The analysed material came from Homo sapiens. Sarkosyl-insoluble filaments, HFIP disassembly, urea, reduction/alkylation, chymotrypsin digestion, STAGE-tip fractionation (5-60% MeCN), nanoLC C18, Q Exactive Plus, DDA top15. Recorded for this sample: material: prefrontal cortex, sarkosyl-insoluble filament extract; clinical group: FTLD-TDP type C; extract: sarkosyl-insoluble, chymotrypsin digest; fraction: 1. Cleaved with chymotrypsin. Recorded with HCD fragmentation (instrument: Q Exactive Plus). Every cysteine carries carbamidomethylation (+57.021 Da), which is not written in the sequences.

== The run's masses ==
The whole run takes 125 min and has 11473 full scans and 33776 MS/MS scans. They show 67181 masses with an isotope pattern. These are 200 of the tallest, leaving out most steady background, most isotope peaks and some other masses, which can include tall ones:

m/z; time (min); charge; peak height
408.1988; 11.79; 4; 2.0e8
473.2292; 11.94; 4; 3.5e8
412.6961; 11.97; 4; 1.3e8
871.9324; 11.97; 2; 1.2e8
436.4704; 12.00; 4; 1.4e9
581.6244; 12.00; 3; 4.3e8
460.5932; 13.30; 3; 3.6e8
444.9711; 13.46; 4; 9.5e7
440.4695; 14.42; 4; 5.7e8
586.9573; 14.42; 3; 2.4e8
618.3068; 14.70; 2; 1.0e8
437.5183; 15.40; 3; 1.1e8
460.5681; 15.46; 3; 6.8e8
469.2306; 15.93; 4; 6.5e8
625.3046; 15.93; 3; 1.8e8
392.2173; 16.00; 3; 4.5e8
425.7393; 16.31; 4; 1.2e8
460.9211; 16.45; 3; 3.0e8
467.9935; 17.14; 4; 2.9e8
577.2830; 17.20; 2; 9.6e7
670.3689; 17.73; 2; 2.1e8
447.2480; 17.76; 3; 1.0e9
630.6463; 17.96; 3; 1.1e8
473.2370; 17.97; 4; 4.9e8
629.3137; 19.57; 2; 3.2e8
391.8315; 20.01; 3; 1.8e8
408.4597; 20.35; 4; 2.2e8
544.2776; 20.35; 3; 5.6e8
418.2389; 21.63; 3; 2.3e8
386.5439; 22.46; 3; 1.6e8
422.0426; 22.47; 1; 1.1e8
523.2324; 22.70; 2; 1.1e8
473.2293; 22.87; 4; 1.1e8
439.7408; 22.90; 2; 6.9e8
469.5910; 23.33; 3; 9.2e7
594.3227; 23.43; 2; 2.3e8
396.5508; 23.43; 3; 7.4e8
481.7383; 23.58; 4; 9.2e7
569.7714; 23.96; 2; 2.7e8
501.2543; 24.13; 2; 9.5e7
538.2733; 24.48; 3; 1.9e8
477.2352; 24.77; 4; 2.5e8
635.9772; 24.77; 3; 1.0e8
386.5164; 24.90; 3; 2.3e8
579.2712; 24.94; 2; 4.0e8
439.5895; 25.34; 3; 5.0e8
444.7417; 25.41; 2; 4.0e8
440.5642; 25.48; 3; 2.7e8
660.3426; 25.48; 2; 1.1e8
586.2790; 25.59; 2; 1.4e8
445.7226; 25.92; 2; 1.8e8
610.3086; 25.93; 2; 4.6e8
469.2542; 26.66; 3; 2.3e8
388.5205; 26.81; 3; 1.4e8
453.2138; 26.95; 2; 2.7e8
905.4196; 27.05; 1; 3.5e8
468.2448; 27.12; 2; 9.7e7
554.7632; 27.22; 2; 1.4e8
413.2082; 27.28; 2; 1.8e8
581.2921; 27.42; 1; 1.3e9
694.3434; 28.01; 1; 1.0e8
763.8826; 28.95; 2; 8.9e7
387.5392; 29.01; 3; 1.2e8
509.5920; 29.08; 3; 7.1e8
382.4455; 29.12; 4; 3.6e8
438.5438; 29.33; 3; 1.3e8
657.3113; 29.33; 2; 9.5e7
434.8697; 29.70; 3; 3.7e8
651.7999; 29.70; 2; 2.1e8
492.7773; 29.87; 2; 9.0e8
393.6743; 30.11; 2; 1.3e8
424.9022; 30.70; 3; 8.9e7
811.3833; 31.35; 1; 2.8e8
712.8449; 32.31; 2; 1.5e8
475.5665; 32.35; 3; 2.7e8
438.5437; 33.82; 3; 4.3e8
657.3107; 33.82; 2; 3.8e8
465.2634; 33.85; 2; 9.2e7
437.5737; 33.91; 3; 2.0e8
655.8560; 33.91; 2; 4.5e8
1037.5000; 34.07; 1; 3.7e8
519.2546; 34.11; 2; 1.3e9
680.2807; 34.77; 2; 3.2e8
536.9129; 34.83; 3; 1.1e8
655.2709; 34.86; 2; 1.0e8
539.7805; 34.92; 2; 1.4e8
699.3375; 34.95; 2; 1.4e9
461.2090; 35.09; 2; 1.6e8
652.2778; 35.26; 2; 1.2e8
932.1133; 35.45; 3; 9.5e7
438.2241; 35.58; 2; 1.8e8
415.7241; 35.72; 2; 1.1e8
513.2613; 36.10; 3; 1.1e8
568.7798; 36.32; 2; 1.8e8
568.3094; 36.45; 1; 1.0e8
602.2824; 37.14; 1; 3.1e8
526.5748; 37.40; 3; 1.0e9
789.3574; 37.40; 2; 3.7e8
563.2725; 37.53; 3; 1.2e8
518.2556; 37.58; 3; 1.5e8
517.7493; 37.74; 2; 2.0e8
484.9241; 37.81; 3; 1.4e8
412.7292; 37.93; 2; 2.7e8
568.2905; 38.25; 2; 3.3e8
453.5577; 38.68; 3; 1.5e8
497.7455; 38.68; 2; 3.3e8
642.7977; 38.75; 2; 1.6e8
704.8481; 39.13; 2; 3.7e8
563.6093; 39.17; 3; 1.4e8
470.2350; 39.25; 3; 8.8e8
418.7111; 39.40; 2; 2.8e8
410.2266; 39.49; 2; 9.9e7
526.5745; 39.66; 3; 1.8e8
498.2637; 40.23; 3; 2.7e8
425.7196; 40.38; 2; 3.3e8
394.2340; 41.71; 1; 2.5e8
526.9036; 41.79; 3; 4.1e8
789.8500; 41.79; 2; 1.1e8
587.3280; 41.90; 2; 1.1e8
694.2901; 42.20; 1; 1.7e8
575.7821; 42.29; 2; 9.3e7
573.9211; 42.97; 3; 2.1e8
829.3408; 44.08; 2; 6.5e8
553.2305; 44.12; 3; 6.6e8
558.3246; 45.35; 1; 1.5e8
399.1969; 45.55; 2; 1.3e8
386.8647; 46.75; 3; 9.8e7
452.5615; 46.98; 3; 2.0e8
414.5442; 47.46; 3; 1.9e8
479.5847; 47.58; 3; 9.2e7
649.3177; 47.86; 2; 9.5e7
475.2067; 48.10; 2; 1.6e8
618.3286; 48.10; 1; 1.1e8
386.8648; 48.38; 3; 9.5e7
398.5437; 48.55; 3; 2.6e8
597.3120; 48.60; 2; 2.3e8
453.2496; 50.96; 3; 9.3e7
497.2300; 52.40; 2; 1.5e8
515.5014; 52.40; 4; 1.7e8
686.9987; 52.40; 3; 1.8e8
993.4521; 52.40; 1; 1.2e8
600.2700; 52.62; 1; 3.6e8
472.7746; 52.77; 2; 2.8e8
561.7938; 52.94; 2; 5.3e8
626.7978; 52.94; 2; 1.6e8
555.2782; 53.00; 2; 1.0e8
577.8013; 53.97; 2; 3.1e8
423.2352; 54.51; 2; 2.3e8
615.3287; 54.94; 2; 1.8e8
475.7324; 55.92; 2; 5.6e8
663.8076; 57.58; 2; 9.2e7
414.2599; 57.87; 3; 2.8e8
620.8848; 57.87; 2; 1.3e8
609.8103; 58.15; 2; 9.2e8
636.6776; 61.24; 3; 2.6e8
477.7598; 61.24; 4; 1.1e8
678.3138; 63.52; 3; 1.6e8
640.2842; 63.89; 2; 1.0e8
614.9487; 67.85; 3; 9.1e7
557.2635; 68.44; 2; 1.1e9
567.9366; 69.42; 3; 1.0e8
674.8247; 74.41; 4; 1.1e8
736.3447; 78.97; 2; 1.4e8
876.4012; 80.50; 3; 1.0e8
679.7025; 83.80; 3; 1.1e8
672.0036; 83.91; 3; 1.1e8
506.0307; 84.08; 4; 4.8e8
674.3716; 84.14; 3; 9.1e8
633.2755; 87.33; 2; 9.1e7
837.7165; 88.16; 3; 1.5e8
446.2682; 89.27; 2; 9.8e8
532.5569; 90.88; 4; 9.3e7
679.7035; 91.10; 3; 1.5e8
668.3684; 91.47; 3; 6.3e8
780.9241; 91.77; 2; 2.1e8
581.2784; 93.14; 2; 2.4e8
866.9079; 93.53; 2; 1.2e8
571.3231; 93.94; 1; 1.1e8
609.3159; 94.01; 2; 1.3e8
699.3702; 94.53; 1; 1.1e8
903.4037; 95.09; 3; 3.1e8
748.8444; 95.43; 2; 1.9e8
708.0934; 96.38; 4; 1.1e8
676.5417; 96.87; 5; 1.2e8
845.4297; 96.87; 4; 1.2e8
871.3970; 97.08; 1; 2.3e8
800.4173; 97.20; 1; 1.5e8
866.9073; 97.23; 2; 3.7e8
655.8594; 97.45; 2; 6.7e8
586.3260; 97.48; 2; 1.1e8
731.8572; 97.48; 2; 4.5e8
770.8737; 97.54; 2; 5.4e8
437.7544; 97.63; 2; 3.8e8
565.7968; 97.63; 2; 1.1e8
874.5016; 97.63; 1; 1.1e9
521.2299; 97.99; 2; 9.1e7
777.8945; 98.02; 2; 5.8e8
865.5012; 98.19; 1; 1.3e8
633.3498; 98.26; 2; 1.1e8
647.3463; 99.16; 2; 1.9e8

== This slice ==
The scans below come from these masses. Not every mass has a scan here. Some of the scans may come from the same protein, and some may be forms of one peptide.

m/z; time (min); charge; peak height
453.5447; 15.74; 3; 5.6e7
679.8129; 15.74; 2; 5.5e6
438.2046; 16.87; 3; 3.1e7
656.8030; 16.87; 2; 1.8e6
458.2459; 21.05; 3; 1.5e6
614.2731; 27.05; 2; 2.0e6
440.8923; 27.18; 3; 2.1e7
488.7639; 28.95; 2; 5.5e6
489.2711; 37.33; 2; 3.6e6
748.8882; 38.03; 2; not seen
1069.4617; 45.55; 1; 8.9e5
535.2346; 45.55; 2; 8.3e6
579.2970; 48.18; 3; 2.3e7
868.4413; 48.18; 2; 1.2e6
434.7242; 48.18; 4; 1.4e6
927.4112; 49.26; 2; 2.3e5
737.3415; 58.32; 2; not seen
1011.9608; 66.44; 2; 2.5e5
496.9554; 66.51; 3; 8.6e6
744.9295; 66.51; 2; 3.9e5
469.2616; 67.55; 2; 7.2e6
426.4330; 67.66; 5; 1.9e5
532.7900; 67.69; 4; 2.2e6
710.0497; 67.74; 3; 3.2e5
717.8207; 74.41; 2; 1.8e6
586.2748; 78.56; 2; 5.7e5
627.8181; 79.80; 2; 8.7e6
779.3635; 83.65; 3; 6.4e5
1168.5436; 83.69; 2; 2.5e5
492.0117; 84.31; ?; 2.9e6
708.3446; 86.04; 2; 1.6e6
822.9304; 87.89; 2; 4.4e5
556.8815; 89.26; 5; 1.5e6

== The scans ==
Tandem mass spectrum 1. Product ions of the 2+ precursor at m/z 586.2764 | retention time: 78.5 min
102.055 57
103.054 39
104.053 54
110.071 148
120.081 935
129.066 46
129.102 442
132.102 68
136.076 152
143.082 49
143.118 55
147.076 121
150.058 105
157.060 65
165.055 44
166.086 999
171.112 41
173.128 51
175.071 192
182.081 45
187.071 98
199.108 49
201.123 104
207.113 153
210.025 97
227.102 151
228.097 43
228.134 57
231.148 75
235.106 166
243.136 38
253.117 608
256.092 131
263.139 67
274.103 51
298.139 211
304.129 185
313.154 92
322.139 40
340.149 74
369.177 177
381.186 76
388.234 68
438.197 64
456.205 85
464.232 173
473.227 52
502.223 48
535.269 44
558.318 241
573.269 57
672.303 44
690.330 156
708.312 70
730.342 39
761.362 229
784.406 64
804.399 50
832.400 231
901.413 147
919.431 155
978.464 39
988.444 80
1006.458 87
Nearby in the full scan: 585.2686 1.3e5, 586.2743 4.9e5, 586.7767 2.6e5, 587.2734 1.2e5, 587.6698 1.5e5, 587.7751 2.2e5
Matched peaks: {"166.086": "y1", "253.117": "y2", "340.149": "y3", "708.312": "y7", "464.232": "b4", "690.330": "b6", "761.362": "b7", "381.186": "b7^2", "832.400": "b8", "919.431": "b9", "1006.458": "b10", "235.106": "y2-H2O", "322.139": "y3-H2O", "901.413": "b9-H2O", "988.444": "b10-H2O", "804.399": "a8", "978.464": "a10", "143.082": "int. AA", "147.076": "int. SS-CO", "157.060": "int. SS-H2O", "175.071": "int. SS", "199.108": "int. PE-CO", "227.102": "int. PE", "298.139": "int. PEA", "369.177": "int. PEAA", "456.205": "int. PEAAS", "102.055": "immonium E", "104.053": "immonium M", "120.081": "immonium F"}
Candidate: KMGFPEAASSF, probability 0.99

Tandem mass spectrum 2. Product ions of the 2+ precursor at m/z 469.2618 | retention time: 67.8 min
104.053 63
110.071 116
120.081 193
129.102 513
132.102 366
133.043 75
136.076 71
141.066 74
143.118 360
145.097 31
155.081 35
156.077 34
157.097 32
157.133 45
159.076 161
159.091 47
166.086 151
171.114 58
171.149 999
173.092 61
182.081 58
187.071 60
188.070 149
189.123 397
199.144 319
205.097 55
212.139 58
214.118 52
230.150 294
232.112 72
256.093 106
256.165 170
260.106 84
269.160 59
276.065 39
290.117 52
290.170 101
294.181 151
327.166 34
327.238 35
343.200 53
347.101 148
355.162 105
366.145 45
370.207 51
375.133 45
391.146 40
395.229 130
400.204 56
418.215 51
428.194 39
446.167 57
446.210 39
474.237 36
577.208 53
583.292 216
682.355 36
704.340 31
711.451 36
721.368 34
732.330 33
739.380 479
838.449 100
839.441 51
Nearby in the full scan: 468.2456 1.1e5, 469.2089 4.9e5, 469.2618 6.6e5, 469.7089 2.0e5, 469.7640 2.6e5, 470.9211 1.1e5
Matched peaks: {"166.086": "y1", "294.181": "y2", "395.229": "y3", "583.292": "y5", "682.355": "y6", "739.380": "y7", "838.449": "y8", "199.144": "b2", "256.165": "b3", "721.368": "y7-H2O", "171.149": "a2", "214.118": "int. GVG", "290.117": "int. GMT", "418.215": "int. GMTK", "104.053": "immonium M", "120.081": "immonium F"}
Candidate: VVGVGMTKF, probability 0.99

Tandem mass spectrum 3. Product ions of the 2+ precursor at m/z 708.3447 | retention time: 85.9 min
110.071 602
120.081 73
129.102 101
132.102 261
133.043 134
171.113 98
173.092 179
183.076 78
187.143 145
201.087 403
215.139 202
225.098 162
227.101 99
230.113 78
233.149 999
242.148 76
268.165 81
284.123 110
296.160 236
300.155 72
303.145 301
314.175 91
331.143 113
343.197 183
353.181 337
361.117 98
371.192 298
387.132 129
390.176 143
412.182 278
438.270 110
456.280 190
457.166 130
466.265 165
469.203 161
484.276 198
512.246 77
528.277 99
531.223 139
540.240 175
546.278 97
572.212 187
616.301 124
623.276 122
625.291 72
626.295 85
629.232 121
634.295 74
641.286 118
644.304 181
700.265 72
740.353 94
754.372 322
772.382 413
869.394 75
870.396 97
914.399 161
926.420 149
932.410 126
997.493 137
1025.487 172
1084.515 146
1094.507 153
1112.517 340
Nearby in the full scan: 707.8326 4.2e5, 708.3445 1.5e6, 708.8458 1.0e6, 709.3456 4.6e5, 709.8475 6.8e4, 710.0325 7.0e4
Matched peaks: {"132.102": "y1", "233.149": "y2", "772.382": "y8", "932.410": "y9", "201.087": "b2", "314.175": "b3", "371.192": "b4", "484.276": "b5", "644.304": "b6", "870.396": "b8", "215.139": "y2-H2O", "343.197": "y4-H2O", "528.277": "y6-H2O", "754.372": "y8-H2O", "914.399": "y9-H2O", "1084.515": "y11-H2O", "183.076": "b2-H2O", "296.160": "b3-H2O", "353.181": "b4-H2O", "466.265": "b5-H2O", "626.295": "b6-H2O", "173.092": "a2", "456.280": "a5", "171.113": "int. LG", "227.101": "int. PE", "230.113": "int. GAT", "242.148": "int. ALG", "284.123": "int. PEG", "331.143": "int. GLC", "387.132": "int. CPE", "412.182": "int. PEGQ", "469.203": "int. PEGQG", "540.240": "int. PEGQGA", "133.043": "immonium C(cam)"}
Candidate: EALGLCPEGQGATL, probability 0.99

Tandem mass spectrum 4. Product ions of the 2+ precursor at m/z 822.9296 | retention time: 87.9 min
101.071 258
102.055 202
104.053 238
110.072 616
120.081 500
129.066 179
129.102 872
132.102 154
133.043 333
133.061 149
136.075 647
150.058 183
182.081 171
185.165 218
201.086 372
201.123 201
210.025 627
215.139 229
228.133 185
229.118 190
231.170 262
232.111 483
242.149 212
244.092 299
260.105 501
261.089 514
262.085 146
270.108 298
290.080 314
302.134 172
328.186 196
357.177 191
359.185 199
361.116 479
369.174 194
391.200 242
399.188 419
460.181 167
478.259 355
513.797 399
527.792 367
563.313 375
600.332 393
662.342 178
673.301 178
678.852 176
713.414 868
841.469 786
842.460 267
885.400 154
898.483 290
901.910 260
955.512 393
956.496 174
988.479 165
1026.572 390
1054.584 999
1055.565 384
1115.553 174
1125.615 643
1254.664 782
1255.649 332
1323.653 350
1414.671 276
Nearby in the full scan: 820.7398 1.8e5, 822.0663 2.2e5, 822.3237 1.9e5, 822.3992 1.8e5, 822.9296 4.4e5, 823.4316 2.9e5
Matched peaks: {"132.102": "y1", "231.170": "y2", "391.200": "y3", "359.185": "b3", "600.332": "b5", "713.414": "b6", "841.469": "b7", "898.483": "b8", "955.512": "b9", "478.259": "b9^2", "1054.584": "b10", "527.792": "b10^2", "1125.615": "b11", "563.313": "b11^2", "1254.664": "b12", "1414.671": "b13", "228.133": "int. GVA", "357.177": "int. GVAE", "361.116": "int. AEC", "101.071": "immonium Q", "102.055": "immonium E", "104.053": "immonium M", "133.043": "immonium C(cam)"}
Candidate: MARQLIQGGVAECVL, probability 0.99

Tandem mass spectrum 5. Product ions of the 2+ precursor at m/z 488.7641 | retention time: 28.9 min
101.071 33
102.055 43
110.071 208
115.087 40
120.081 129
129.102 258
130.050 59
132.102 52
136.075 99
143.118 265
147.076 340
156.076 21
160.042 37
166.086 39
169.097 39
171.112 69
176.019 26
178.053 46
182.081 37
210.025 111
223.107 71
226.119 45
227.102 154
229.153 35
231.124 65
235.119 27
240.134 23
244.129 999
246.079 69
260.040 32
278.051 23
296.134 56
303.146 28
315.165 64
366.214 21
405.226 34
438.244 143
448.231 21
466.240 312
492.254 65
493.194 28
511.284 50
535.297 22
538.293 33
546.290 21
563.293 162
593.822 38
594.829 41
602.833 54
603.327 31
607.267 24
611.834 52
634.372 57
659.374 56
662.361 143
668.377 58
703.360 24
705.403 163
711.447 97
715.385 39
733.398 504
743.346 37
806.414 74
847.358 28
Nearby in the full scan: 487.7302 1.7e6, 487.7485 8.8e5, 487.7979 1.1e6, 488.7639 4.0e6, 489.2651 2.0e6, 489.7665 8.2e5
Matched peaks: {"147.076": "y1", "244.129": "y2", "315.165": "y3", "511.284": "y5", "806.414": "y8", "171.112": "b2", "466.240": "b5", "563.293": "b6", "662.361": "b7", "733.398": "b8", "130.050": "y1-NH3", "226.119": "y2-H2O", "227.102": "y2-NH3", "240.134": "b3-H2O", "448.231": "b5-H2O", "715.385": "b8-H2O", "143.118": "a2", "438.244": "a5", "535.297": "a6", "705.403": "a8", "169.097": "int. AP", "235.119": "int. HP", "296.134": "int. SAH", "405.226": "int. AHPV", "101.071": "immonium Q", "110.071": "immonium H"}
Candidate: GLSAHPVAPQ, probability 0.99

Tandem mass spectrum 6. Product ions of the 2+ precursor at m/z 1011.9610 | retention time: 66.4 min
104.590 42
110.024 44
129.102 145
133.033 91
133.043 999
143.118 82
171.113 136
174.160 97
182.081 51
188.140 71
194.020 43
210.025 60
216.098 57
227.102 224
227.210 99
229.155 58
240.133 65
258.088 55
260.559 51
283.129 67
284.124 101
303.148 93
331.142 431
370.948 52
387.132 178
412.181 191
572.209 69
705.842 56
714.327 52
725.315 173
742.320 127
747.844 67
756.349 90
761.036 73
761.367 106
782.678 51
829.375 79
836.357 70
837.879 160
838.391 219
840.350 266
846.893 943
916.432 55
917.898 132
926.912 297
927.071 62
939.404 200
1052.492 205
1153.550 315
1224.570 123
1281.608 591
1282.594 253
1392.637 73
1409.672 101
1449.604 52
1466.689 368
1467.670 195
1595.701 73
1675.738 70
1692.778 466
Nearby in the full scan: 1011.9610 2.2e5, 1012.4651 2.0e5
Matched peaks: {"182.081": "y1", "283.129": "y2", "725.315": "y6", "840.350": "y7", "939.404": "y8", "1052.492": "y9", "1153.550": "y10", "1224.570": "y11", "1281.608": "y12", "1409.672": "y13", "1466.689": "y14", "1595.701": "y15", "1692.778": "y16", "846.893": "y16^2", "926.912": "y17^2", "171.113": "b2", "331.142": "b3", "742.320": "b7", "1392.637": "y13-NH3", "1675.738": "y16-NH3", "837.879": "y16-H2O^2", "838.391": "y16-NH3^2", "917.898": "y17-H2O^2", "747.844": "b15-NH3^2", "143.118": "a2", "303.148": "a3", "714.327": "a7", "216.098": "int. NT", "227.102": "int. PE", "258.088": "int. CP", "284.124": "int. PEG", "387.132": "int. CPE", "412.181": "int. PEGQ", "133.043": "immonium C(cam)"}
Candidate: GLCPEGQGATLVDRGDNTY, probability 0.99

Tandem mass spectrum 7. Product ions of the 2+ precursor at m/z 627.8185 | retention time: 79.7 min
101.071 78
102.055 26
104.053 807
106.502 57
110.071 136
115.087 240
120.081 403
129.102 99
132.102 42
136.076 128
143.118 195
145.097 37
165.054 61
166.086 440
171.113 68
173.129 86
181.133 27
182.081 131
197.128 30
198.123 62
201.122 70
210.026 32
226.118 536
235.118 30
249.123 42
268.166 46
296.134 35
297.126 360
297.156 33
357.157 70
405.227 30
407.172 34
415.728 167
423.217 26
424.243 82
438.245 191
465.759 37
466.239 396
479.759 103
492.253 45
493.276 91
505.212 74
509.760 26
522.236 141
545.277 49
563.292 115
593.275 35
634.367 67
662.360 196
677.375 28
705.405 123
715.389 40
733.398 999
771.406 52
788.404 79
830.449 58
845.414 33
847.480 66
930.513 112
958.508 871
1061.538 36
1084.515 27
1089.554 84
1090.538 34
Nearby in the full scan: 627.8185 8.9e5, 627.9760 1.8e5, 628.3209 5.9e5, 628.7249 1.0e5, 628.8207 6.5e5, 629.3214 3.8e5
Against scan 5, this peptide measures about 278.11 Da heavier. The peaks in common include that scan's b2, b5, b6, b7 and b8. Shifted by that mass: that scan's y2 to 522.236 (y4 here), y3 to 593.275 (y5 here), y8 to 1084.515 (y10 here).
Matched peaks: {"166.086": "y1", "297.126": "y2", "522.236": "y4", "593.275": "y5", "1084.515": "y10", "171.113": "b2", "466.239": "b5", "563.292": "b6", "662.360": "b7", "733.398": "b8", "830.449": "b9", "415.728": "b9^2", "958.508": "b10", "479.759": "b10^2", "1089.554": "b11", "545.277": "b11^2", "407.172": "y3-H2O", "505.212": "y4-NH3", "715.389": "b8-H2O", "143.118": "a2", "438.245": "a5", "634.367": "a7", "705.405": "a8", "930.513": "a10", "173.129": "int. LS-CO", "197.128": "int. PV", "198.123": "int. PQ-CO", "201.122": "int. LS", "226.118": "int. PQ", "235.118": "int. HP", "268.166": "int. PVA", "296.134": "int. SAH", "297.156": "int. APQ", "357.157": "int. PQM", "405.227": "int. AHPV", "493.276": "int. PVAPQ", "101.071": "immonium Q", "104.053": "immonium M", "110.071": "immonium H", "120.081": "immonium F"}
Candidate: GLSAHPVAPQMF, probability 0.99

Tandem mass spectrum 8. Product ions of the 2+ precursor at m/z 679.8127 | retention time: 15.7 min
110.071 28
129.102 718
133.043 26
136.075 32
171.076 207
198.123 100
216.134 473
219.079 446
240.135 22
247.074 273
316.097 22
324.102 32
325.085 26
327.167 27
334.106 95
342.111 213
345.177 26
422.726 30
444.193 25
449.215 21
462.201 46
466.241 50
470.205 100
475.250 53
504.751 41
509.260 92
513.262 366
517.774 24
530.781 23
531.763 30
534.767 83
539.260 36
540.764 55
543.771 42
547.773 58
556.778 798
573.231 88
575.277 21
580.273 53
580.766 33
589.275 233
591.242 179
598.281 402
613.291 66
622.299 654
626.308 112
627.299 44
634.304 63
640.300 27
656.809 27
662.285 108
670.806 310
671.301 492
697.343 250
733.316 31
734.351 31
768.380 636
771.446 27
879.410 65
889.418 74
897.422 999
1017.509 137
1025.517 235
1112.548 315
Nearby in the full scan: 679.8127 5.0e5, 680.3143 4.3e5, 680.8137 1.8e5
Matched peaks: {"342.111": "y2", "470.205": "y3", "626.308": "y4", "697.343": "y5", "768.380": "y6", "897.422": "y7", "449.215": "y7^2", "1025.517": "y8", "513.262": "y8^2", "1112.548": "y9", "556.778": "y9^2", "622.299": "y10^2", "247.074": "b2", "334.106": "b3", "462.201": "b4", "591.242": "b5", "662.285": "b6", "733.316": "b7", "889.418": "b8", "1017.509": "b9", "509.260": "b9^2", "589.275": "b10^2", "324.102": "y2-H2O", "879.410": "y7-H2O", "504.751": "y8-NH3^2", "547.773": "y9-H2O^2", "613.291": "y10-H2O^2", "316.097": "b3-H2O", "444.193": "b4-H2O", "573.231": "b5-H2O", "580.273": "b10-H2O^2", "580.766": "b10-NH3^2", "219.079": "a2", "670.806": "prec-H2O^2", "671.301": "prec-NH3^2", "198.123": "int. SK-H2O", "216.134": "int. SK", "327.167": "int. SKE-H2O", "345.177": "int. SKE", "133.043": "immonium C(cam)", "136.075": "immonium Y"}
Candidate: DMSKEAARKCY, probability 0.99

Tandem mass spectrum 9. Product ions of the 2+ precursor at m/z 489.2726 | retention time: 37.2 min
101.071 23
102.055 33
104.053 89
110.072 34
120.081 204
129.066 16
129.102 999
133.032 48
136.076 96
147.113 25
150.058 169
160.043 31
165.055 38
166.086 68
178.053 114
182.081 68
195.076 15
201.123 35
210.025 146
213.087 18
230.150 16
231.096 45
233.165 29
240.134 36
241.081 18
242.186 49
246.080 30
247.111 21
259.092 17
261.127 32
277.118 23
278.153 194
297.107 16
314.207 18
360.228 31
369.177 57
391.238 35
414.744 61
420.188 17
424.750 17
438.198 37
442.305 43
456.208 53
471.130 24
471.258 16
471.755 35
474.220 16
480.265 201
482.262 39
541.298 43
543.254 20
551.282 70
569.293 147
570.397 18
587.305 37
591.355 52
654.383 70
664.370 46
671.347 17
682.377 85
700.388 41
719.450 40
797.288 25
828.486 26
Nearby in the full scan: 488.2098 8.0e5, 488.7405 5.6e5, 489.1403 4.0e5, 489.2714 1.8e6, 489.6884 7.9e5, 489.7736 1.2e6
Matched peaks: {"150.058": "y1", "278.153": "y2", "391.238": "y3", "591.355": "y5", "719.450": "y6", "360.228": "y6^2", "424.750": "y7^2", "259.092": "b2", "474.220": "b4", "587.305": "b5", "700.388": "b6", "828.486": "b7", "414.744": "b7^2", "261.127": "y2-NH3", "241.081": "b2-H2O", "369.177": "b3-H2O", "456.208": "b4-H2O", "569.293": "b5-H2O", "682.377": "b6-H2O", "102.055": "a1", "231.096": "a2", "480.265": "prec-H2O^2", "314.207": "int. SII", "442.305": "int. KSII", "104.053": "immonium M"}
Candidate: EEKSIIKM, probability 0.90

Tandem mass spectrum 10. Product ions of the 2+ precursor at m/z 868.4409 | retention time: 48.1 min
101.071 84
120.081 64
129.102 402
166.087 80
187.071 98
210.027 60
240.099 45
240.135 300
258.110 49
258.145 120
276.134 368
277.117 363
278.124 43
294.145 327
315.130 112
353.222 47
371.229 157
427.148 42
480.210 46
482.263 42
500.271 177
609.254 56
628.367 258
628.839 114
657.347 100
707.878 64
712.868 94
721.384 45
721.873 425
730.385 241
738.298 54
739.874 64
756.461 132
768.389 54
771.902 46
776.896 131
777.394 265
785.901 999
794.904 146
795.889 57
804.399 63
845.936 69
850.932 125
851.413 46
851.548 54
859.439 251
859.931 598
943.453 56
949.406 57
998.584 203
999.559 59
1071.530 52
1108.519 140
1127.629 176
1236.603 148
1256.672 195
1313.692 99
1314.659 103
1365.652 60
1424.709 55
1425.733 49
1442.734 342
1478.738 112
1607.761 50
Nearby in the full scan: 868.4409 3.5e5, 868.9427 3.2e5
Matched peaks: {"166.087": "y1", "294.145": "y2", "480.210": "y4", "609.254": "y5", "738.298": "y6", "1108.519": "y9", "1236.603": "y10", "1365.652": "y11", "1478.738": "y12", "739.874": "y12^2", "804.399": "y13^2", "258.145": "b2", "371.229": "b3", "500.271": "b4", "628.367": "b5", "756.461": "b6", "998.584": "b8", "1127.629": "b9", "1256.672": "b10", "628.839": "b10^2", "1313.692": "b11", "657.347": "b11^2", "1442.734": "b12", "721.873": "b12^2", "785.901": "b13^2", "276.134": "y2-H2O", "277.117": "y2-NH3", "240.135": "b2-H2O", "353.222": "b3-H2O", "482.263": "b4-H2O", "712.868": "b12-H2O^2", "776.896": "b13-H2O^2", "777.394": "b13-NH3^2", "859.439": "prec-H2O^2", "859.931": "prec-NH3^2", "187.071": "int. EG", "240.099": "int. EQ-H2O", "258.110": "int. EQ", "315.130": "int. GEQ", "101.071": "immonium Q", "120.081": "immonium F"}
Candidate: KEIEKKLEEEGEQF, probability 0.99

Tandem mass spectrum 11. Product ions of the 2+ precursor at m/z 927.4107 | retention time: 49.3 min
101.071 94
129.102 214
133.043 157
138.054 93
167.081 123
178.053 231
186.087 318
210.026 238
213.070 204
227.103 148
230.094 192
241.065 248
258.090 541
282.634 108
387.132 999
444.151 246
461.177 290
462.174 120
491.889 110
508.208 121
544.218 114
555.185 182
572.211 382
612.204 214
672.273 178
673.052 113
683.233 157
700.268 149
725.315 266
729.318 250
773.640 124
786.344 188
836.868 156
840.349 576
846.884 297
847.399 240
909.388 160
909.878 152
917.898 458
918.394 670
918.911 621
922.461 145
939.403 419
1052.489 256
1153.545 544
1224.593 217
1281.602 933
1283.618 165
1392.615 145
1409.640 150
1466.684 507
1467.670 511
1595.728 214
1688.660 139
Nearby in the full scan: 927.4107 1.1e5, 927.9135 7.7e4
Matched peaks: {"725.315": "y6", "840.349": "y7", "939.403": "y8", "1052.489": "y9", "1153.545": "y10", "1224.593": "y11", "1281.602": "y12", "1409.640": "y13", "1466.684": "y14", "1595.728": "y15", "846.884": "y16^2", "258.090": "b2", "387.132": "b3", "444.151": "b4", "572.211": "b5", "700.268": "b7", "1392.615": "y13-NH3", "555.185": "b5-NH3", "612.204": "b6-NH3", "683.233": "b7-NH3", "133.043": "a1", "230.094": "a2", "544.218": "a5", "672.273": "a7", "917.898": "prec-H2O^2", "918.394": "prec-NH3^2", "186.087": "int. GQ", "227.103": "int. PE", "101.071": "immonium Q"}
Candidate: CPEGQGATLVDRGDNTY isolated at M+1, probability 0.99

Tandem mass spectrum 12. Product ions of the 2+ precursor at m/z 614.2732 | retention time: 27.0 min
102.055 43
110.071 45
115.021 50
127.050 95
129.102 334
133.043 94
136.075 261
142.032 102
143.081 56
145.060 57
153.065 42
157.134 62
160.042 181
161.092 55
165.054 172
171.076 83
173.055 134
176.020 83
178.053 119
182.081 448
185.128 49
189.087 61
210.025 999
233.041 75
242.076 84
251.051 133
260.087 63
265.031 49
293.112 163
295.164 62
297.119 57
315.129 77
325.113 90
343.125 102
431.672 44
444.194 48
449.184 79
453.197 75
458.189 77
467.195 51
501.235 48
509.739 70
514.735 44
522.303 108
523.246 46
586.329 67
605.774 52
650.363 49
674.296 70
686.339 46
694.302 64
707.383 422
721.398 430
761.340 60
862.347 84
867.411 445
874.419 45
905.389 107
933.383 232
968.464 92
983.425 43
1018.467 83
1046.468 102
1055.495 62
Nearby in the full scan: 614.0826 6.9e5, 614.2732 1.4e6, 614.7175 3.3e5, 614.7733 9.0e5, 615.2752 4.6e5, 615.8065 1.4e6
Matched peaks: {"182.081": "y1", "295.164": "y2", "522.303": "y4", "650.363": "y5", "707.383": "y6", "867.411": "y7", "968.464": "y8", "1055.495": "y9", "173.055": "b2", "260.087": "b3", "862.347": "b8", "933.383": "b9", "467.195": "b9^2", "1046.468": "b10", "242.076": "b3-H2O", "343.125": "b4-H2O", "458.189": "b9-H2O^2", "514.735": "b10-H2O^2", "145.060": "a2", "905.389": "a9", "1018.467": "a10", "133.043": "immonium C(cam)", "136.075": "immonium Y"}
Candidate: GDSTCGQRAIY, probability 0.99

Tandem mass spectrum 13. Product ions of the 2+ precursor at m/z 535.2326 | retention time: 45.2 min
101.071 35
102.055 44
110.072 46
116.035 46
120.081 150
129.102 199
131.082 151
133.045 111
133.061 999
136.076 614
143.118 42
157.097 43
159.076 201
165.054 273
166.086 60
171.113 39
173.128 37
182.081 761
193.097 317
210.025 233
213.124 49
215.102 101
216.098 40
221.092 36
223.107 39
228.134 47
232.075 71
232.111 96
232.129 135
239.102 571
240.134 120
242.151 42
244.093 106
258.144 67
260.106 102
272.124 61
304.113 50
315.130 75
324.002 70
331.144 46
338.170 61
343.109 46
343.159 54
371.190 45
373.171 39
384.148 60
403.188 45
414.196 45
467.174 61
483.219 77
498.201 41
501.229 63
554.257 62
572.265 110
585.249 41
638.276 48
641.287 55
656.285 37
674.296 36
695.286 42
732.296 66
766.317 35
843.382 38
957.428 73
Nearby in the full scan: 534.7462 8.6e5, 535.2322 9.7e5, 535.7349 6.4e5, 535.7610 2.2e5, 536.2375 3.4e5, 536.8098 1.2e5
Matched peaks: {"182.081": "y1", "239.102": "y2", "338.170": "y3", "498.201": "y4", "159.076": "b2", "258.144": "b3", "373.171": "b4", "501.229": "b5", "572.265": "b6", "732.296": "b7", "221.092": "y2-H2O", "240.134": "b3-H2O", "483.219": "b5-H2O", "554.257": "b6-H2O", "131.082": "a2", "315.130": "int. DQA", "331.144": "int. ACV", "343.159": "int. VDQ", "414.196": "int. AVDQ", "101.071": "immonium Q", "136.076": "immonium Y"}
Candidate: SAVDQACVGY, probability 0.99

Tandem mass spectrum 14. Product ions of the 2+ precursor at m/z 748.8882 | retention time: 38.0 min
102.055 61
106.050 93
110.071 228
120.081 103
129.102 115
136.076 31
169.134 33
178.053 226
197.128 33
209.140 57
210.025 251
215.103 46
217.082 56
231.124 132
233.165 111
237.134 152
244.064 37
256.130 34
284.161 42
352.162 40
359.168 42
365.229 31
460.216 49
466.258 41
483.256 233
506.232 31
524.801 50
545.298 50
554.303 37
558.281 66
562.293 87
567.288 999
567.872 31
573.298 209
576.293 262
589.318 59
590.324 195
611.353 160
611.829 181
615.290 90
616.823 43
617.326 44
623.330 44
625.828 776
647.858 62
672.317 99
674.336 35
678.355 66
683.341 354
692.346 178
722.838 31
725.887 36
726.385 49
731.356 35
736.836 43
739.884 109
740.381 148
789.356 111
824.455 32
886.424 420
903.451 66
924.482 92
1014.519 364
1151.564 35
Matched peaks: {"483.256": "y4", "611.353": "y5", "726.385": "y6", "924.482": "y8", "647.858": "y11^2", "359.168": "b3", "460.216": "b4", "573.298": "b5", "886.424": "b8", "1014.519": "b9", "576.293": "b10^2", "625.828": "b11^2", "683.341": "b12^2", "567.288": "b10-H2O^2", "616.823": "b11-H2O^2", "674.336": "b12-H2O^2", "739.884": "prec-H2O^2", "740.381": "prec-NH3^2", "209.140": "int. HV-CO", "215.103": "int. VD", "217.082": "int. TD", "237.134": "int. HV", "352.162": "int. HVD", "365.229": "int. KHV", "678.355": "int. PTDKHV", "110.071": "immonium H", "617.326": "b11-H2O^2+i"}
Candidate: SDRTIPTDKHVDL, probability 0.99

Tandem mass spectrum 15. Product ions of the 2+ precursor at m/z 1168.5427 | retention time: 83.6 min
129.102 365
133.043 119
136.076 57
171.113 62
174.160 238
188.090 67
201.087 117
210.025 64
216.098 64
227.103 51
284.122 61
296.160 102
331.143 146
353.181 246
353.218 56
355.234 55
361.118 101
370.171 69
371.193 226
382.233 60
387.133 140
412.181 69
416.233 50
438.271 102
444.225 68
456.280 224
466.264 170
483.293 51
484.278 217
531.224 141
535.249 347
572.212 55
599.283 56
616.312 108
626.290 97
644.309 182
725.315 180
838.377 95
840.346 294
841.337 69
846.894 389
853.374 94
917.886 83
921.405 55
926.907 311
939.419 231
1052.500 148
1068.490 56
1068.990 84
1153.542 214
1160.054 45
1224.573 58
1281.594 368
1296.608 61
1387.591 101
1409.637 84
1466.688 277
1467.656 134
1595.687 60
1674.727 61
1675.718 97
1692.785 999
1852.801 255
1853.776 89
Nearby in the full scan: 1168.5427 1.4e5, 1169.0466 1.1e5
Against scan 6, this peptide measures about 313.16 Da heavier. Shared peaks include that scan's y9, y10, y11, y12, y14, y16, y16^2 and y17^2. Shifted by that mass: that scan's b2 to 484.278 (b5 here), b3 to 644.309 (b6 here).
Matched peaks: {"725.315": "y6", "840.346": "y7", "939.419": "y8", "1052.500": "y9", "1153.542": "y10", "1224.573": "y11", "1281.594": "y12", "1466.688": "y14", "1692.785": "y16", "846.894": "y16^2", "1852.801": "y17", "926.907": "y17^2", "1068.490": "y20^2", "201.087": "b2", "371.193": "b4", "484.278": "b5", "644.309": "b6", "921.405": "y8-H2O", "838.377": "y16-NH3^2", "296.160": "b3-H2O", "353.181": "b4-H2O", "466.264": "b5-H2O", "626.290": "b6-H2O", "1068.990": "b21-H2O^2", "456.280": "a5", "616.312": "a6", "171.113": "int. LG", "216.098": "int. NT", "227.103": "int. PE", "284.122": "int. PEG", "331.143": "int. GLC", "355.234": "int. ALGL", "387.133": "int. CPE", "412.181": "int. PEGQ", "444.225": "int. LGLC", "133.043": "immonium C(cam)", "136.076": "immonium Y"}
Candidate: EALGLCPEGQGATLVDRGDNTY, probability 0.99

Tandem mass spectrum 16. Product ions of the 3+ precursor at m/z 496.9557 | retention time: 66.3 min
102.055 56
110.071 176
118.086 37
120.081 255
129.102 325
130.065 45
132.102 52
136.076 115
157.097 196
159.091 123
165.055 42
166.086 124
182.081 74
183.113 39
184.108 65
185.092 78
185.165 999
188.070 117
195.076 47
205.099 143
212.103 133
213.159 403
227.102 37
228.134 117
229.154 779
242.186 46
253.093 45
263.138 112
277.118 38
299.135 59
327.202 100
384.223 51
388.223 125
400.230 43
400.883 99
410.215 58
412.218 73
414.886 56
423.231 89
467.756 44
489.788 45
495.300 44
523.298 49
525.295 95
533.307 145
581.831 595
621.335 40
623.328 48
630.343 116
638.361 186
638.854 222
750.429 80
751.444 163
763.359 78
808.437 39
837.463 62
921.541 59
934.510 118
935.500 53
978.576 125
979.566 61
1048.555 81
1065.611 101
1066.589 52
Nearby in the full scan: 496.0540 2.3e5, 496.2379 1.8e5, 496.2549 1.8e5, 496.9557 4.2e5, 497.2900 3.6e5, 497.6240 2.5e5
Matched peaks: {"132.102": "y1", "229.154": "y2", "423.231": "y4", "638.361": "y6", "751.444": "y7", "921.541": "y9", "978.576": "y10", "489.788": "y10^2", "1065.611": "y11", "533.307": "y11^2", "581.831": "y12^2", "388.223": "y12^3", "638.854": "y13^2", "213.159": "b2", "327.202": "b3", "621.335": "y6-NH3", "630.343": "y13-NH3^2", "525.295": "b11-NH3^2", "185.165": "a2", "157.097": "int. PS-CO", "184.108": "int. NP-CO", "185.092": "int. PS", "212.103": "int. NP", "228.134": "int. IN", "299.135": "int. NPS", "410.215": "int. SKGH", "412.218": "int. INPS", "110.071": "immonium H"}
Candidate: VINPSGGLISKGHPL, probability 0.99

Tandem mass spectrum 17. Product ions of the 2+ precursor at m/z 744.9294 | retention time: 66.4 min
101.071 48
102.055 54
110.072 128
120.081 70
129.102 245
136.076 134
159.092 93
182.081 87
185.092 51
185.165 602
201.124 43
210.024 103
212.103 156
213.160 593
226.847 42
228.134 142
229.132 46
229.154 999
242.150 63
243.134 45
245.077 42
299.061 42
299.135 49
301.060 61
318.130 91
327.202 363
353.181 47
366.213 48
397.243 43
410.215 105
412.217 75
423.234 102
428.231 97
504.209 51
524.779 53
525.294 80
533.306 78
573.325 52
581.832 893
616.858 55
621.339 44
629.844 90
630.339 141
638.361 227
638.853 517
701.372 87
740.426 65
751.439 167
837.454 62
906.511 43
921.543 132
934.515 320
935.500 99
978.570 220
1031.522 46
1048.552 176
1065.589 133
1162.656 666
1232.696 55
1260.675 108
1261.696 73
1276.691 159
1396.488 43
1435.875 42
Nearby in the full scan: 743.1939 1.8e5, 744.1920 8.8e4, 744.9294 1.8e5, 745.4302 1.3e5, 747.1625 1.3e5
The same neutral mass as scan 16, in a different charge state and at about the same time. Shared peaks include scan 16's y4, y6, y7, y9, y10, y11^2, y12^2 and y13^2.
Matched peaks: {"229.154": "y2", "366.213": "y3", "423.234": "y4", "638.361": "y6", "751.439": "y7", "921.543": "y9", "978.570": "y10", "533.306": "y11^2", "1162.656": "y12", "581.832": "y12^2", "1276.691": "y13", "638.853": "y13^2", "213.160": "b2", "327.202": "b3", "621.339": "y6-NH3", "629.844": "y13-H2O^2", "630.339": "y13-NH3^2", "185.165": "a2", "185.092": "int. PS", "201.124": "int. IS", "212.103": "int. NP", "228.134": "int. IN", "299.135": "int. NPS", "410.215": "int. SKGH", "412.217": "int. INPS", "110.072": "immonium H"}
Candidate: VINPSGGLISKGHPL, probability 0.99

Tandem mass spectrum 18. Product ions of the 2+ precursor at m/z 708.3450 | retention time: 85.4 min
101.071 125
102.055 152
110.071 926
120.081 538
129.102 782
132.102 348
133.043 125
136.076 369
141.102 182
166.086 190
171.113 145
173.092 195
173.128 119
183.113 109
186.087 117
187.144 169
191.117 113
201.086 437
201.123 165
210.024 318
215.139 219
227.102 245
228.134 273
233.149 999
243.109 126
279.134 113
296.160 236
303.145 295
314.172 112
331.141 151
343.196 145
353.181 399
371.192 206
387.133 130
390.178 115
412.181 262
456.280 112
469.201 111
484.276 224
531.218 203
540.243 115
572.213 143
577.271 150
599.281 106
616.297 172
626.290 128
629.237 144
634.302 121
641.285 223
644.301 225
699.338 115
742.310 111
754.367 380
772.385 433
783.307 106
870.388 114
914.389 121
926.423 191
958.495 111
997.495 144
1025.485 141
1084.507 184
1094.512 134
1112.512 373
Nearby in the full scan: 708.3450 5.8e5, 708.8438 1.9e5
The same precursor as scan 3. The peaks in common include that scan's b3, b4, b5, b6, b8, y1, y2 and y8.
Matched peaks: {"132.102": "y1", "233.149": "y2", "772.385": "y8", "201.086": "b2", "314.172": "b3", "371.192": "b4", "484.276": "b5", "644.301": "b6", "870.388": "b8", "1112.512": "b11", "215.139": "y2-H2O", "343.196": "y4-H2O", "754.367": "y8-H2O", "914.389": "y9-H2O", "1084.507": "y11-H2O", "296.160": "b3-H2O", "353.181": "b4-H2O", "626.290": "b6-H2O", "102.055": "a1", "173.092": "a2", "456.280": "a5", "699.338": "prec-H2O^2", "171.113": "int. LG", "186.087": "int. GQ", "227.102": "int. PE", "243.109": "int. GQG", "331.141": "int. GLC", "387.133": "int. CPE", "412.181": "int. PEGQ", "469.201": "int. PEGQG", "540.243": "int. PEGQGA", "101.071": "immonium Q", "133.043": "immonium C(cam)"}
Candidate: EALGLCPEGQGATL, probability 0.99

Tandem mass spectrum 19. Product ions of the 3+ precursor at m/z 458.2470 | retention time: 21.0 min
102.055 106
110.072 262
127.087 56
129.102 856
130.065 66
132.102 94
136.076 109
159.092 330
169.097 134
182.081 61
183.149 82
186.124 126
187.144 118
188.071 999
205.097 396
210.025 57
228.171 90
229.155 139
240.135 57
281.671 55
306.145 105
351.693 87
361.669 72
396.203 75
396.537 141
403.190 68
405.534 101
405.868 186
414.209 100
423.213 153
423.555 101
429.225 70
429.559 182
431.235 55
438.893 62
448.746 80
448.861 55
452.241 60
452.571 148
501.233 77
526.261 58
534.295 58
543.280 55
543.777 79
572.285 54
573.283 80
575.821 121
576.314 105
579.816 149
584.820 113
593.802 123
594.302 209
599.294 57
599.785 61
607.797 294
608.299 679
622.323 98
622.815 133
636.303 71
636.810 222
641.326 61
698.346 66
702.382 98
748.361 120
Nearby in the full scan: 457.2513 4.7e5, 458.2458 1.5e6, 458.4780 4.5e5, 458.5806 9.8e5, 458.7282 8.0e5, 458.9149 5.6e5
Matched peaks: {"205.097": "y1", "306.145": "y2", "748.361": "y7", "423.213": "y8^2", "573.283": "y11^2", "622.815": "y12^2", "228.171": "b2", "534.295": "b11^2", "584.820": "b12^2", "414.209": "y8-H2O^2", "452.241": "prec-H2O^3", "452.571": "prec-NH3^3", "102.055": "immonium E", "159.092": "immonium W"}
Candidate: KVKDGPGGKEATW, probability 0.99

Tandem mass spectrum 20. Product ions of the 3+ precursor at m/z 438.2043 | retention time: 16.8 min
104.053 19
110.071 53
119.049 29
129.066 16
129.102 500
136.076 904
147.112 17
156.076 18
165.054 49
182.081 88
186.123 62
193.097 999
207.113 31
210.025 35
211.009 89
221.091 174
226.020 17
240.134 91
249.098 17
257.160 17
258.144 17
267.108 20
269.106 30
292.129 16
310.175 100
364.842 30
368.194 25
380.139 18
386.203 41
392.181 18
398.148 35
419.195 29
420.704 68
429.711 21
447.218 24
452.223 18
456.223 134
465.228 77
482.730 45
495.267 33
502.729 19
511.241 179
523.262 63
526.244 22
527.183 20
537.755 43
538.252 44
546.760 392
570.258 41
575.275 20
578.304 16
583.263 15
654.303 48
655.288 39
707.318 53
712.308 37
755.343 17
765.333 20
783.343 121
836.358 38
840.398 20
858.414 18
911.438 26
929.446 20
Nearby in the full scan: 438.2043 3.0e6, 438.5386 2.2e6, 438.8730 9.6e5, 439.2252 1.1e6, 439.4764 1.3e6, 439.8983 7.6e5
Matched peaks: {"182.081": "y1", "310.175": "y2", "570.258": "y4", "707.318": "y5", "836.358": "y6", "482.730": "y7^2", "511.241": "y8^2", "546.760": "y9^2", "364.842": "y9^3", "419.195": "y10^3", "221.091": "b2", "292.129": "b3", "502.729": "y8-NH3^2", "537.755": "y9-H2O^2", "538.252": "y9-NH3^2", "193.097": "a2", "129.066": "int. AG", "186.123": "int. GK", "240.134": "int. KE-H2O", "249.098": "int. EH-H2O", "257.160": "int. AGK", "258.144": "int. KE", "267.108": "int. EH", "269.106": "int. HM", "380.139": "int. EHM-H2O", "386.203": "int. AGKE", "398.148": "int. EHM", "452.223": "int. GKEH", "526.244": "int. KEHM", "104.053": "immonium M", "110.071": "immonium H", "136.076": "immonium Y"}
Candidate: GYAGKEHMEKY, probability 0.99

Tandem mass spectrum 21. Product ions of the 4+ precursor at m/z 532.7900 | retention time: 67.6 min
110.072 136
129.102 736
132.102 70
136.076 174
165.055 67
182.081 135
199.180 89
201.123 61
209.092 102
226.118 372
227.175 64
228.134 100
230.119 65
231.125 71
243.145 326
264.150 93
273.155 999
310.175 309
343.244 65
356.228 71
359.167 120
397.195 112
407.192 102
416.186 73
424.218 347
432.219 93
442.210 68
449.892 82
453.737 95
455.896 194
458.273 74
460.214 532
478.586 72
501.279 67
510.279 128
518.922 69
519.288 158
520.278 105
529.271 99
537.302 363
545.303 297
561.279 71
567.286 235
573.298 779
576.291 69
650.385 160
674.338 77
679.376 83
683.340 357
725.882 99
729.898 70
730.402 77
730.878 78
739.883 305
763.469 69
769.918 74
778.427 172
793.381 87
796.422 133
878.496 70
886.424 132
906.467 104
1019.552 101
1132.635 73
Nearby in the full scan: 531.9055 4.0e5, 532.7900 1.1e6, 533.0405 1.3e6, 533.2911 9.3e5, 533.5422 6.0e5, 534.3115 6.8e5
Against scan 14, the neutral mass is about 631.37 Da heavier. The peaks in common include that scan's b3, b4, b5, b8, b10^2 and b12^2.
Matched peaks: {"182.081": "y1", "310.175": "y2", "424.218": "y3", "537.302": "y4", "650.385": "y5", "763.469": "y6", "878.496": "y7", "679.376": "y11^2", "729.898": "y12^2", "778.427": "y13^2", "519.288": "y13^3", "359.167": "b3", "460.214": "b4", "573.298": "b5", "886.424": "b8", "576.291": "b10^2", "683.340": "b12^2", "455.896": "b12^3", "739.883": "b13^2", "796.422": "b14^2", "407.192": "y3-NH3", "520.278": "y4-NH3", "769.918": "y13-NH3^2", "567.286": "b10-H2O^2", "674.338": "b12-H2O^2", "730.878": "b13-H2O^2", "432.219": "a4", "545.303": "a5", "199.180": "int. LL-CO", "227.175": "int. LL", "228.134": "int. IN", "243.145": "int. NK", "356.228": "int. INK", "110.072": "immonium H", "136.076": "immonium Y", "730.402": "y12^2+i"}
Candidate: SDRTIPTDKHVDLLINKY, probability 0.99

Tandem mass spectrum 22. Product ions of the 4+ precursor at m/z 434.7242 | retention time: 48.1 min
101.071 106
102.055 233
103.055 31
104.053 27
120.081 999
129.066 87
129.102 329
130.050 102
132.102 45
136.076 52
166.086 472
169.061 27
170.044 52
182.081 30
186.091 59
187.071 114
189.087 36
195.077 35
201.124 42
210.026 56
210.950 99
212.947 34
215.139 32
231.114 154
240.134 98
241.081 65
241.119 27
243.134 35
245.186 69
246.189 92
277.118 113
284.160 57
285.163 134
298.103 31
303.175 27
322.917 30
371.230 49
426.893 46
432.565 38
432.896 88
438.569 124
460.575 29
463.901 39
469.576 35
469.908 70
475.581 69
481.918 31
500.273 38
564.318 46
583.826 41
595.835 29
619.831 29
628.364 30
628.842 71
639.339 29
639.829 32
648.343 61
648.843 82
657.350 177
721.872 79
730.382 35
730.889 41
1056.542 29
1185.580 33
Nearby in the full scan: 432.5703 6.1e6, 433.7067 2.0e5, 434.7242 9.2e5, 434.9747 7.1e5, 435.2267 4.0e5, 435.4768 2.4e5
Same neutral mass as scan 10, at another charge and at about the same time. Shared peaks include that scan's b3, b4, b5, b10^2, b11^2, b12^2 and y1.
Matched peaks: {"166.086": "y1", "371.230": "b3", "500.273": "b4", "628.364": "b5", "564.318": "b9^2", "628.842": "b10^2", "657.350": "b11^2", "438.569": "b11^3", "721.872": "b12^2", "277.118": "y2-NH3", "240.134": "b2-H2O", "241.119": "b2-NH3", "619.831": "b10-H2O^2", "648.343": "b11-H2O^2", "648.843": "b11-NH3^2", "169.061": "int. EG-H2O", "187.071": "int. EG", "215.139": "int. EI-CO", "243.134": "int. EI", "101.071": "immonium Q", "102.055": "immonium E", "120.081": "immonium F"}
Candidate: KEIEKKLEEEGEQF, probability 0.99

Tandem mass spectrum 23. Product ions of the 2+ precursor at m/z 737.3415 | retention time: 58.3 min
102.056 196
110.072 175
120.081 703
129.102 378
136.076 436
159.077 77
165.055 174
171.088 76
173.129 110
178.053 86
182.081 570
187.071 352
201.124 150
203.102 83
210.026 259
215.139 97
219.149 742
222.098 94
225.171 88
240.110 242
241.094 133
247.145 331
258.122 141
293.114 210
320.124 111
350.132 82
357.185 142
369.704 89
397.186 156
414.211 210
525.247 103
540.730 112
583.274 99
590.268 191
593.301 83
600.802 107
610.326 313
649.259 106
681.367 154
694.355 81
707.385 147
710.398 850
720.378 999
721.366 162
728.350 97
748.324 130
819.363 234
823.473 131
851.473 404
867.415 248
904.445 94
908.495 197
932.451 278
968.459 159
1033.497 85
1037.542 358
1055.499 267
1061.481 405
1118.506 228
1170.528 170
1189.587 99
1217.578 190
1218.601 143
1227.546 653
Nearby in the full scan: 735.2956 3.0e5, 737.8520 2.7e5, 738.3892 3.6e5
Compared with scan 12, this peptide measures about 246.14 Da heavier. Shared peaks include that scan's y1, y6, y7, y8 and y9. Shifted by that mass, divided by the ion's charge: that scan's b9^2 to 590.268 (b11^2 here).
Matched peaks: {"182.081": "y1", "707.385": "y6", "867.415": "y7", "968.459": "y8", "1055.499": "y9", "1170.528": "y10", "1227.546": "y11", "247.145": "b2", "590.268": "b11^2", "219.149": "a2", "728.350": "prec-H2O^2", "320.124": "int. FGD", "120.081": "immonium F", "136.076": "immonium Y"}
Candidate: VFGDSTCGQRAIY, probability 0.99

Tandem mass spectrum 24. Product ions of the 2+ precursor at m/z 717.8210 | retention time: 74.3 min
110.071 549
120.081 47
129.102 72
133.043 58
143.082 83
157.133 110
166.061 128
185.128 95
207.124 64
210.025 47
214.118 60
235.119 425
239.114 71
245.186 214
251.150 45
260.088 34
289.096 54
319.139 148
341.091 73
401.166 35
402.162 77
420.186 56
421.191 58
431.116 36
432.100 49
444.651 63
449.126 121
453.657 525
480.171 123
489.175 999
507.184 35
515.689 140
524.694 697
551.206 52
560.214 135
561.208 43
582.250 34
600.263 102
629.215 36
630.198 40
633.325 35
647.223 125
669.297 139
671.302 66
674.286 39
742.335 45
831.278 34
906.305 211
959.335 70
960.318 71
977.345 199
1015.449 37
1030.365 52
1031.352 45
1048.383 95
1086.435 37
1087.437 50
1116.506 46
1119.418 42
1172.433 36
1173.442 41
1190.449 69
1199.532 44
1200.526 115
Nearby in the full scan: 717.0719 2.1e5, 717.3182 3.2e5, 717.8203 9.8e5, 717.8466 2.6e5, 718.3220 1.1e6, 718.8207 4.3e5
Matched peaks: {"245.186": "y2", "289.096": "b2", "449.126": "b3", "647.223": "b5", "906.305": "b8", "977.345": "b9", "1048.383": "b10", "1119.418": "b11", "1190.449": "b12", "431.116": "b3-H2O", "432.100": "b3-NH3", "629.215": "b5-H2O", "630.198": "b5-NH3", "831.278": "b7-H2O", "959.335": "b9-H2O", "960.318": "b9-NH3", "1030.365": "b10-H2O", "1031.352": "b10-NH3", "1172.433": "b12-H2O", "214.118": "int. AAA", "260.088": "int. SDG", "401.166": "int. PTSD", "133.043": "immonium C(cam)", "1173.442": "b12-H2O+i"}
Candidate: QCCPTSDGAAAAIL, probability 0.99

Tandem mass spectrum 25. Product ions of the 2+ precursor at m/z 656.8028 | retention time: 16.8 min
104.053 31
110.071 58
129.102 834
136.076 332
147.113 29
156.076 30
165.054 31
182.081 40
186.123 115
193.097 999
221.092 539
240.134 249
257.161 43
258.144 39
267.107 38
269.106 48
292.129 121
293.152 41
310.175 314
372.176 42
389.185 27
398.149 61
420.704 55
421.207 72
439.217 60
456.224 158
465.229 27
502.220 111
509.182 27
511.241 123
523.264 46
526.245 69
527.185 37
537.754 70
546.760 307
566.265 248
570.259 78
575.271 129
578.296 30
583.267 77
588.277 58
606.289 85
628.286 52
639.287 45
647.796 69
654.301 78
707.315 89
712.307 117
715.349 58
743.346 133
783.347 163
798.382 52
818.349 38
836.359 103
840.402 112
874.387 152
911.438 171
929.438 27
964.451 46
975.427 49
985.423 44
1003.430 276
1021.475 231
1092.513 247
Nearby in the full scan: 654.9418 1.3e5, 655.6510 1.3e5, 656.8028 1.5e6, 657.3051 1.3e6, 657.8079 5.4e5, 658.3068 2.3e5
The same neutral mass as scan 20, in a different charge state and at about the same time. The peaks in common include that scan's b3, y1, y2, y4, y5, y6, y8^2 and y9^2.
Matched peaks: {"182.081": "y1", "310.175": "y2", "439.217": "y3", "570.259": "y4", "707.315": "y5", "836.359": "y6", "964.451": "y7", "1021.475": "y8", "511.241": "y8^2", "1092.513": "y9", "546.760": "y9^2", "628.286": "y10^2", "221.092": "b2", "292.129": "b3", "606.289": "b6", "743.346": "b7", "372.176": "b7^2", "874.387": "b8", "1003.430": "b9", "502.220": "b9^2", "566.265": "b10^2", "293.152": "y2-NH3", "421.207": "y3-H2O", "818.349": "y6-H2O", "537.754": "y9-H2O^2", "588.277": "b6-H2O", "985.423": "b9-H2O", "193.097": "a2", "578.296": "a6", "715.349": "a7", "647.796": "prec-H2O^2", "186.123": "int. GK", "240.134": "int. KE-H2O", "257.161": "int. AGK", "258.144": "int. KE", "267.107": "int. EH", "269.106": "int. HM", "389.185": "int. MEK", "398.149": "int. EHM", "526.245": "int. KEHM", "104.053": "immonium M", "110.071": "immonium H", "136.076": "immonium Y"}
Candidate: GYAGKEHMEKY, probability 0.99

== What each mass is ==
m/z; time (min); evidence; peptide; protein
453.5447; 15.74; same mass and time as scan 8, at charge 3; DMSKEAARKCY; SCP2
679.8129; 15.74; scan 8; DMSKEAARKCY; SCP2
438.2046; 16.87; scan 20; GYAGKEHMEKY; SCP2
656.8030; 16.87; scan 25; GYAGKEHMEKY; SCP2
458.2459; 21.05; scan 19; KVKDGPGGKEATW; SCP2
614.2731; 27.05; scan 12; GDSTCGQRAIY; SCP2
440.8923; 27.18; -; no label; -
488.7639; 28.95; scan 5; GLSAHPVAPQ; SCP2
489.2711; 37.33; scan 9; EEKSIIKM; SCP2
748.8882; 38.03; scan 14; SDRTIPTDKHVDL; SCP2
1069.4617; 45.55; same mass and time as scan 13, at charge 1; SAVDQACVGY; SCP2
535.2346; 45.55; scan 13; SAVDQACVGY; SCP2
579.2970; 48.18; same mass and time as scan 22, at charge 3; KEIEKKLEEEGEQF; SCP2
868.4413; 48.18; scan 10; KEIEKKLEEEGEQF; SCP2
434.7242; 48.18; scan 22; KEIEKKLEEEGEQF; SCP2
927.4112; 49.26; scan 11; CPEGQGATLVDRGDNTY isolated at M+1; SCP2
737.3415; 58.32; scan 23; VFGDSTCGQRAIY; SCP2
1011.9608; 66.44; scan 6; GLCPEGQGATLVDRGDNTY; SCP2
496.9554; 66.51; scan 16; VINPSGGLISKGHPL; SCP2
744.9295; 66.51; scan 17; VINPSGGLISKGHPL; SCP2
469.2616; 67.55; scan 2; VVGVGMTKF; SCP2
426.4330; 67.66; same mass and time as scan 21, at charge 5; SDRTIPTDKHVDLLINKY; SCP2
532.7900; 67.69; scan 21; SDRTIPTDKHVDLLINKY; SCP2
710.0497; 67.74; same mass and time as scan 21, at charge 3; SDRTIPTDKHVDLLINKY; SCP2
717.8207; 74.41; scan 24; QCCPTSDGAAAAIL; SCP2
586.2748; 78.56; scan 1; KMGFPEAASSF; SCP2
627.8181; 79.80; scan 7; GLSAHPVAPQMF; SCP2
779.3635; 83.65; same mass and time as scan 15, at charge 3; EALGLCPEGQGATLVDRGDNTY; SCP2
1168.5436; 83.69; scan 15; EALGLCPEGQGATLVDRGDNTY; SCP2
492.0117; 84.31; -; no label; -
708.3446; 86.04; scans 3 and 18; EALGLCPEGQGATL; SCP2
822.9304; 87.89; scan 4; MARQLIQGGVAECVL; SCP2
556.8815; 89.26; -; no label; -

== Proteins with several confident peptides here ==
- Scans 1, 2, 3, 4, 5, 6, 7, 8, 9, 10, 11, 12, 13, 14, 15, 16, 17, 18, 19, 20, 21, 22, 23, 24 and 25: 21 peptides of Sterol carrier protein 2 (SCP2, P22307). These scans cover residues 16-24, 55-77, 103-117, 134-174, 223-236, 268-275, 279-289, 317-338, 343-357, 404-414, 438-451 and 462-474 of its 547 residues.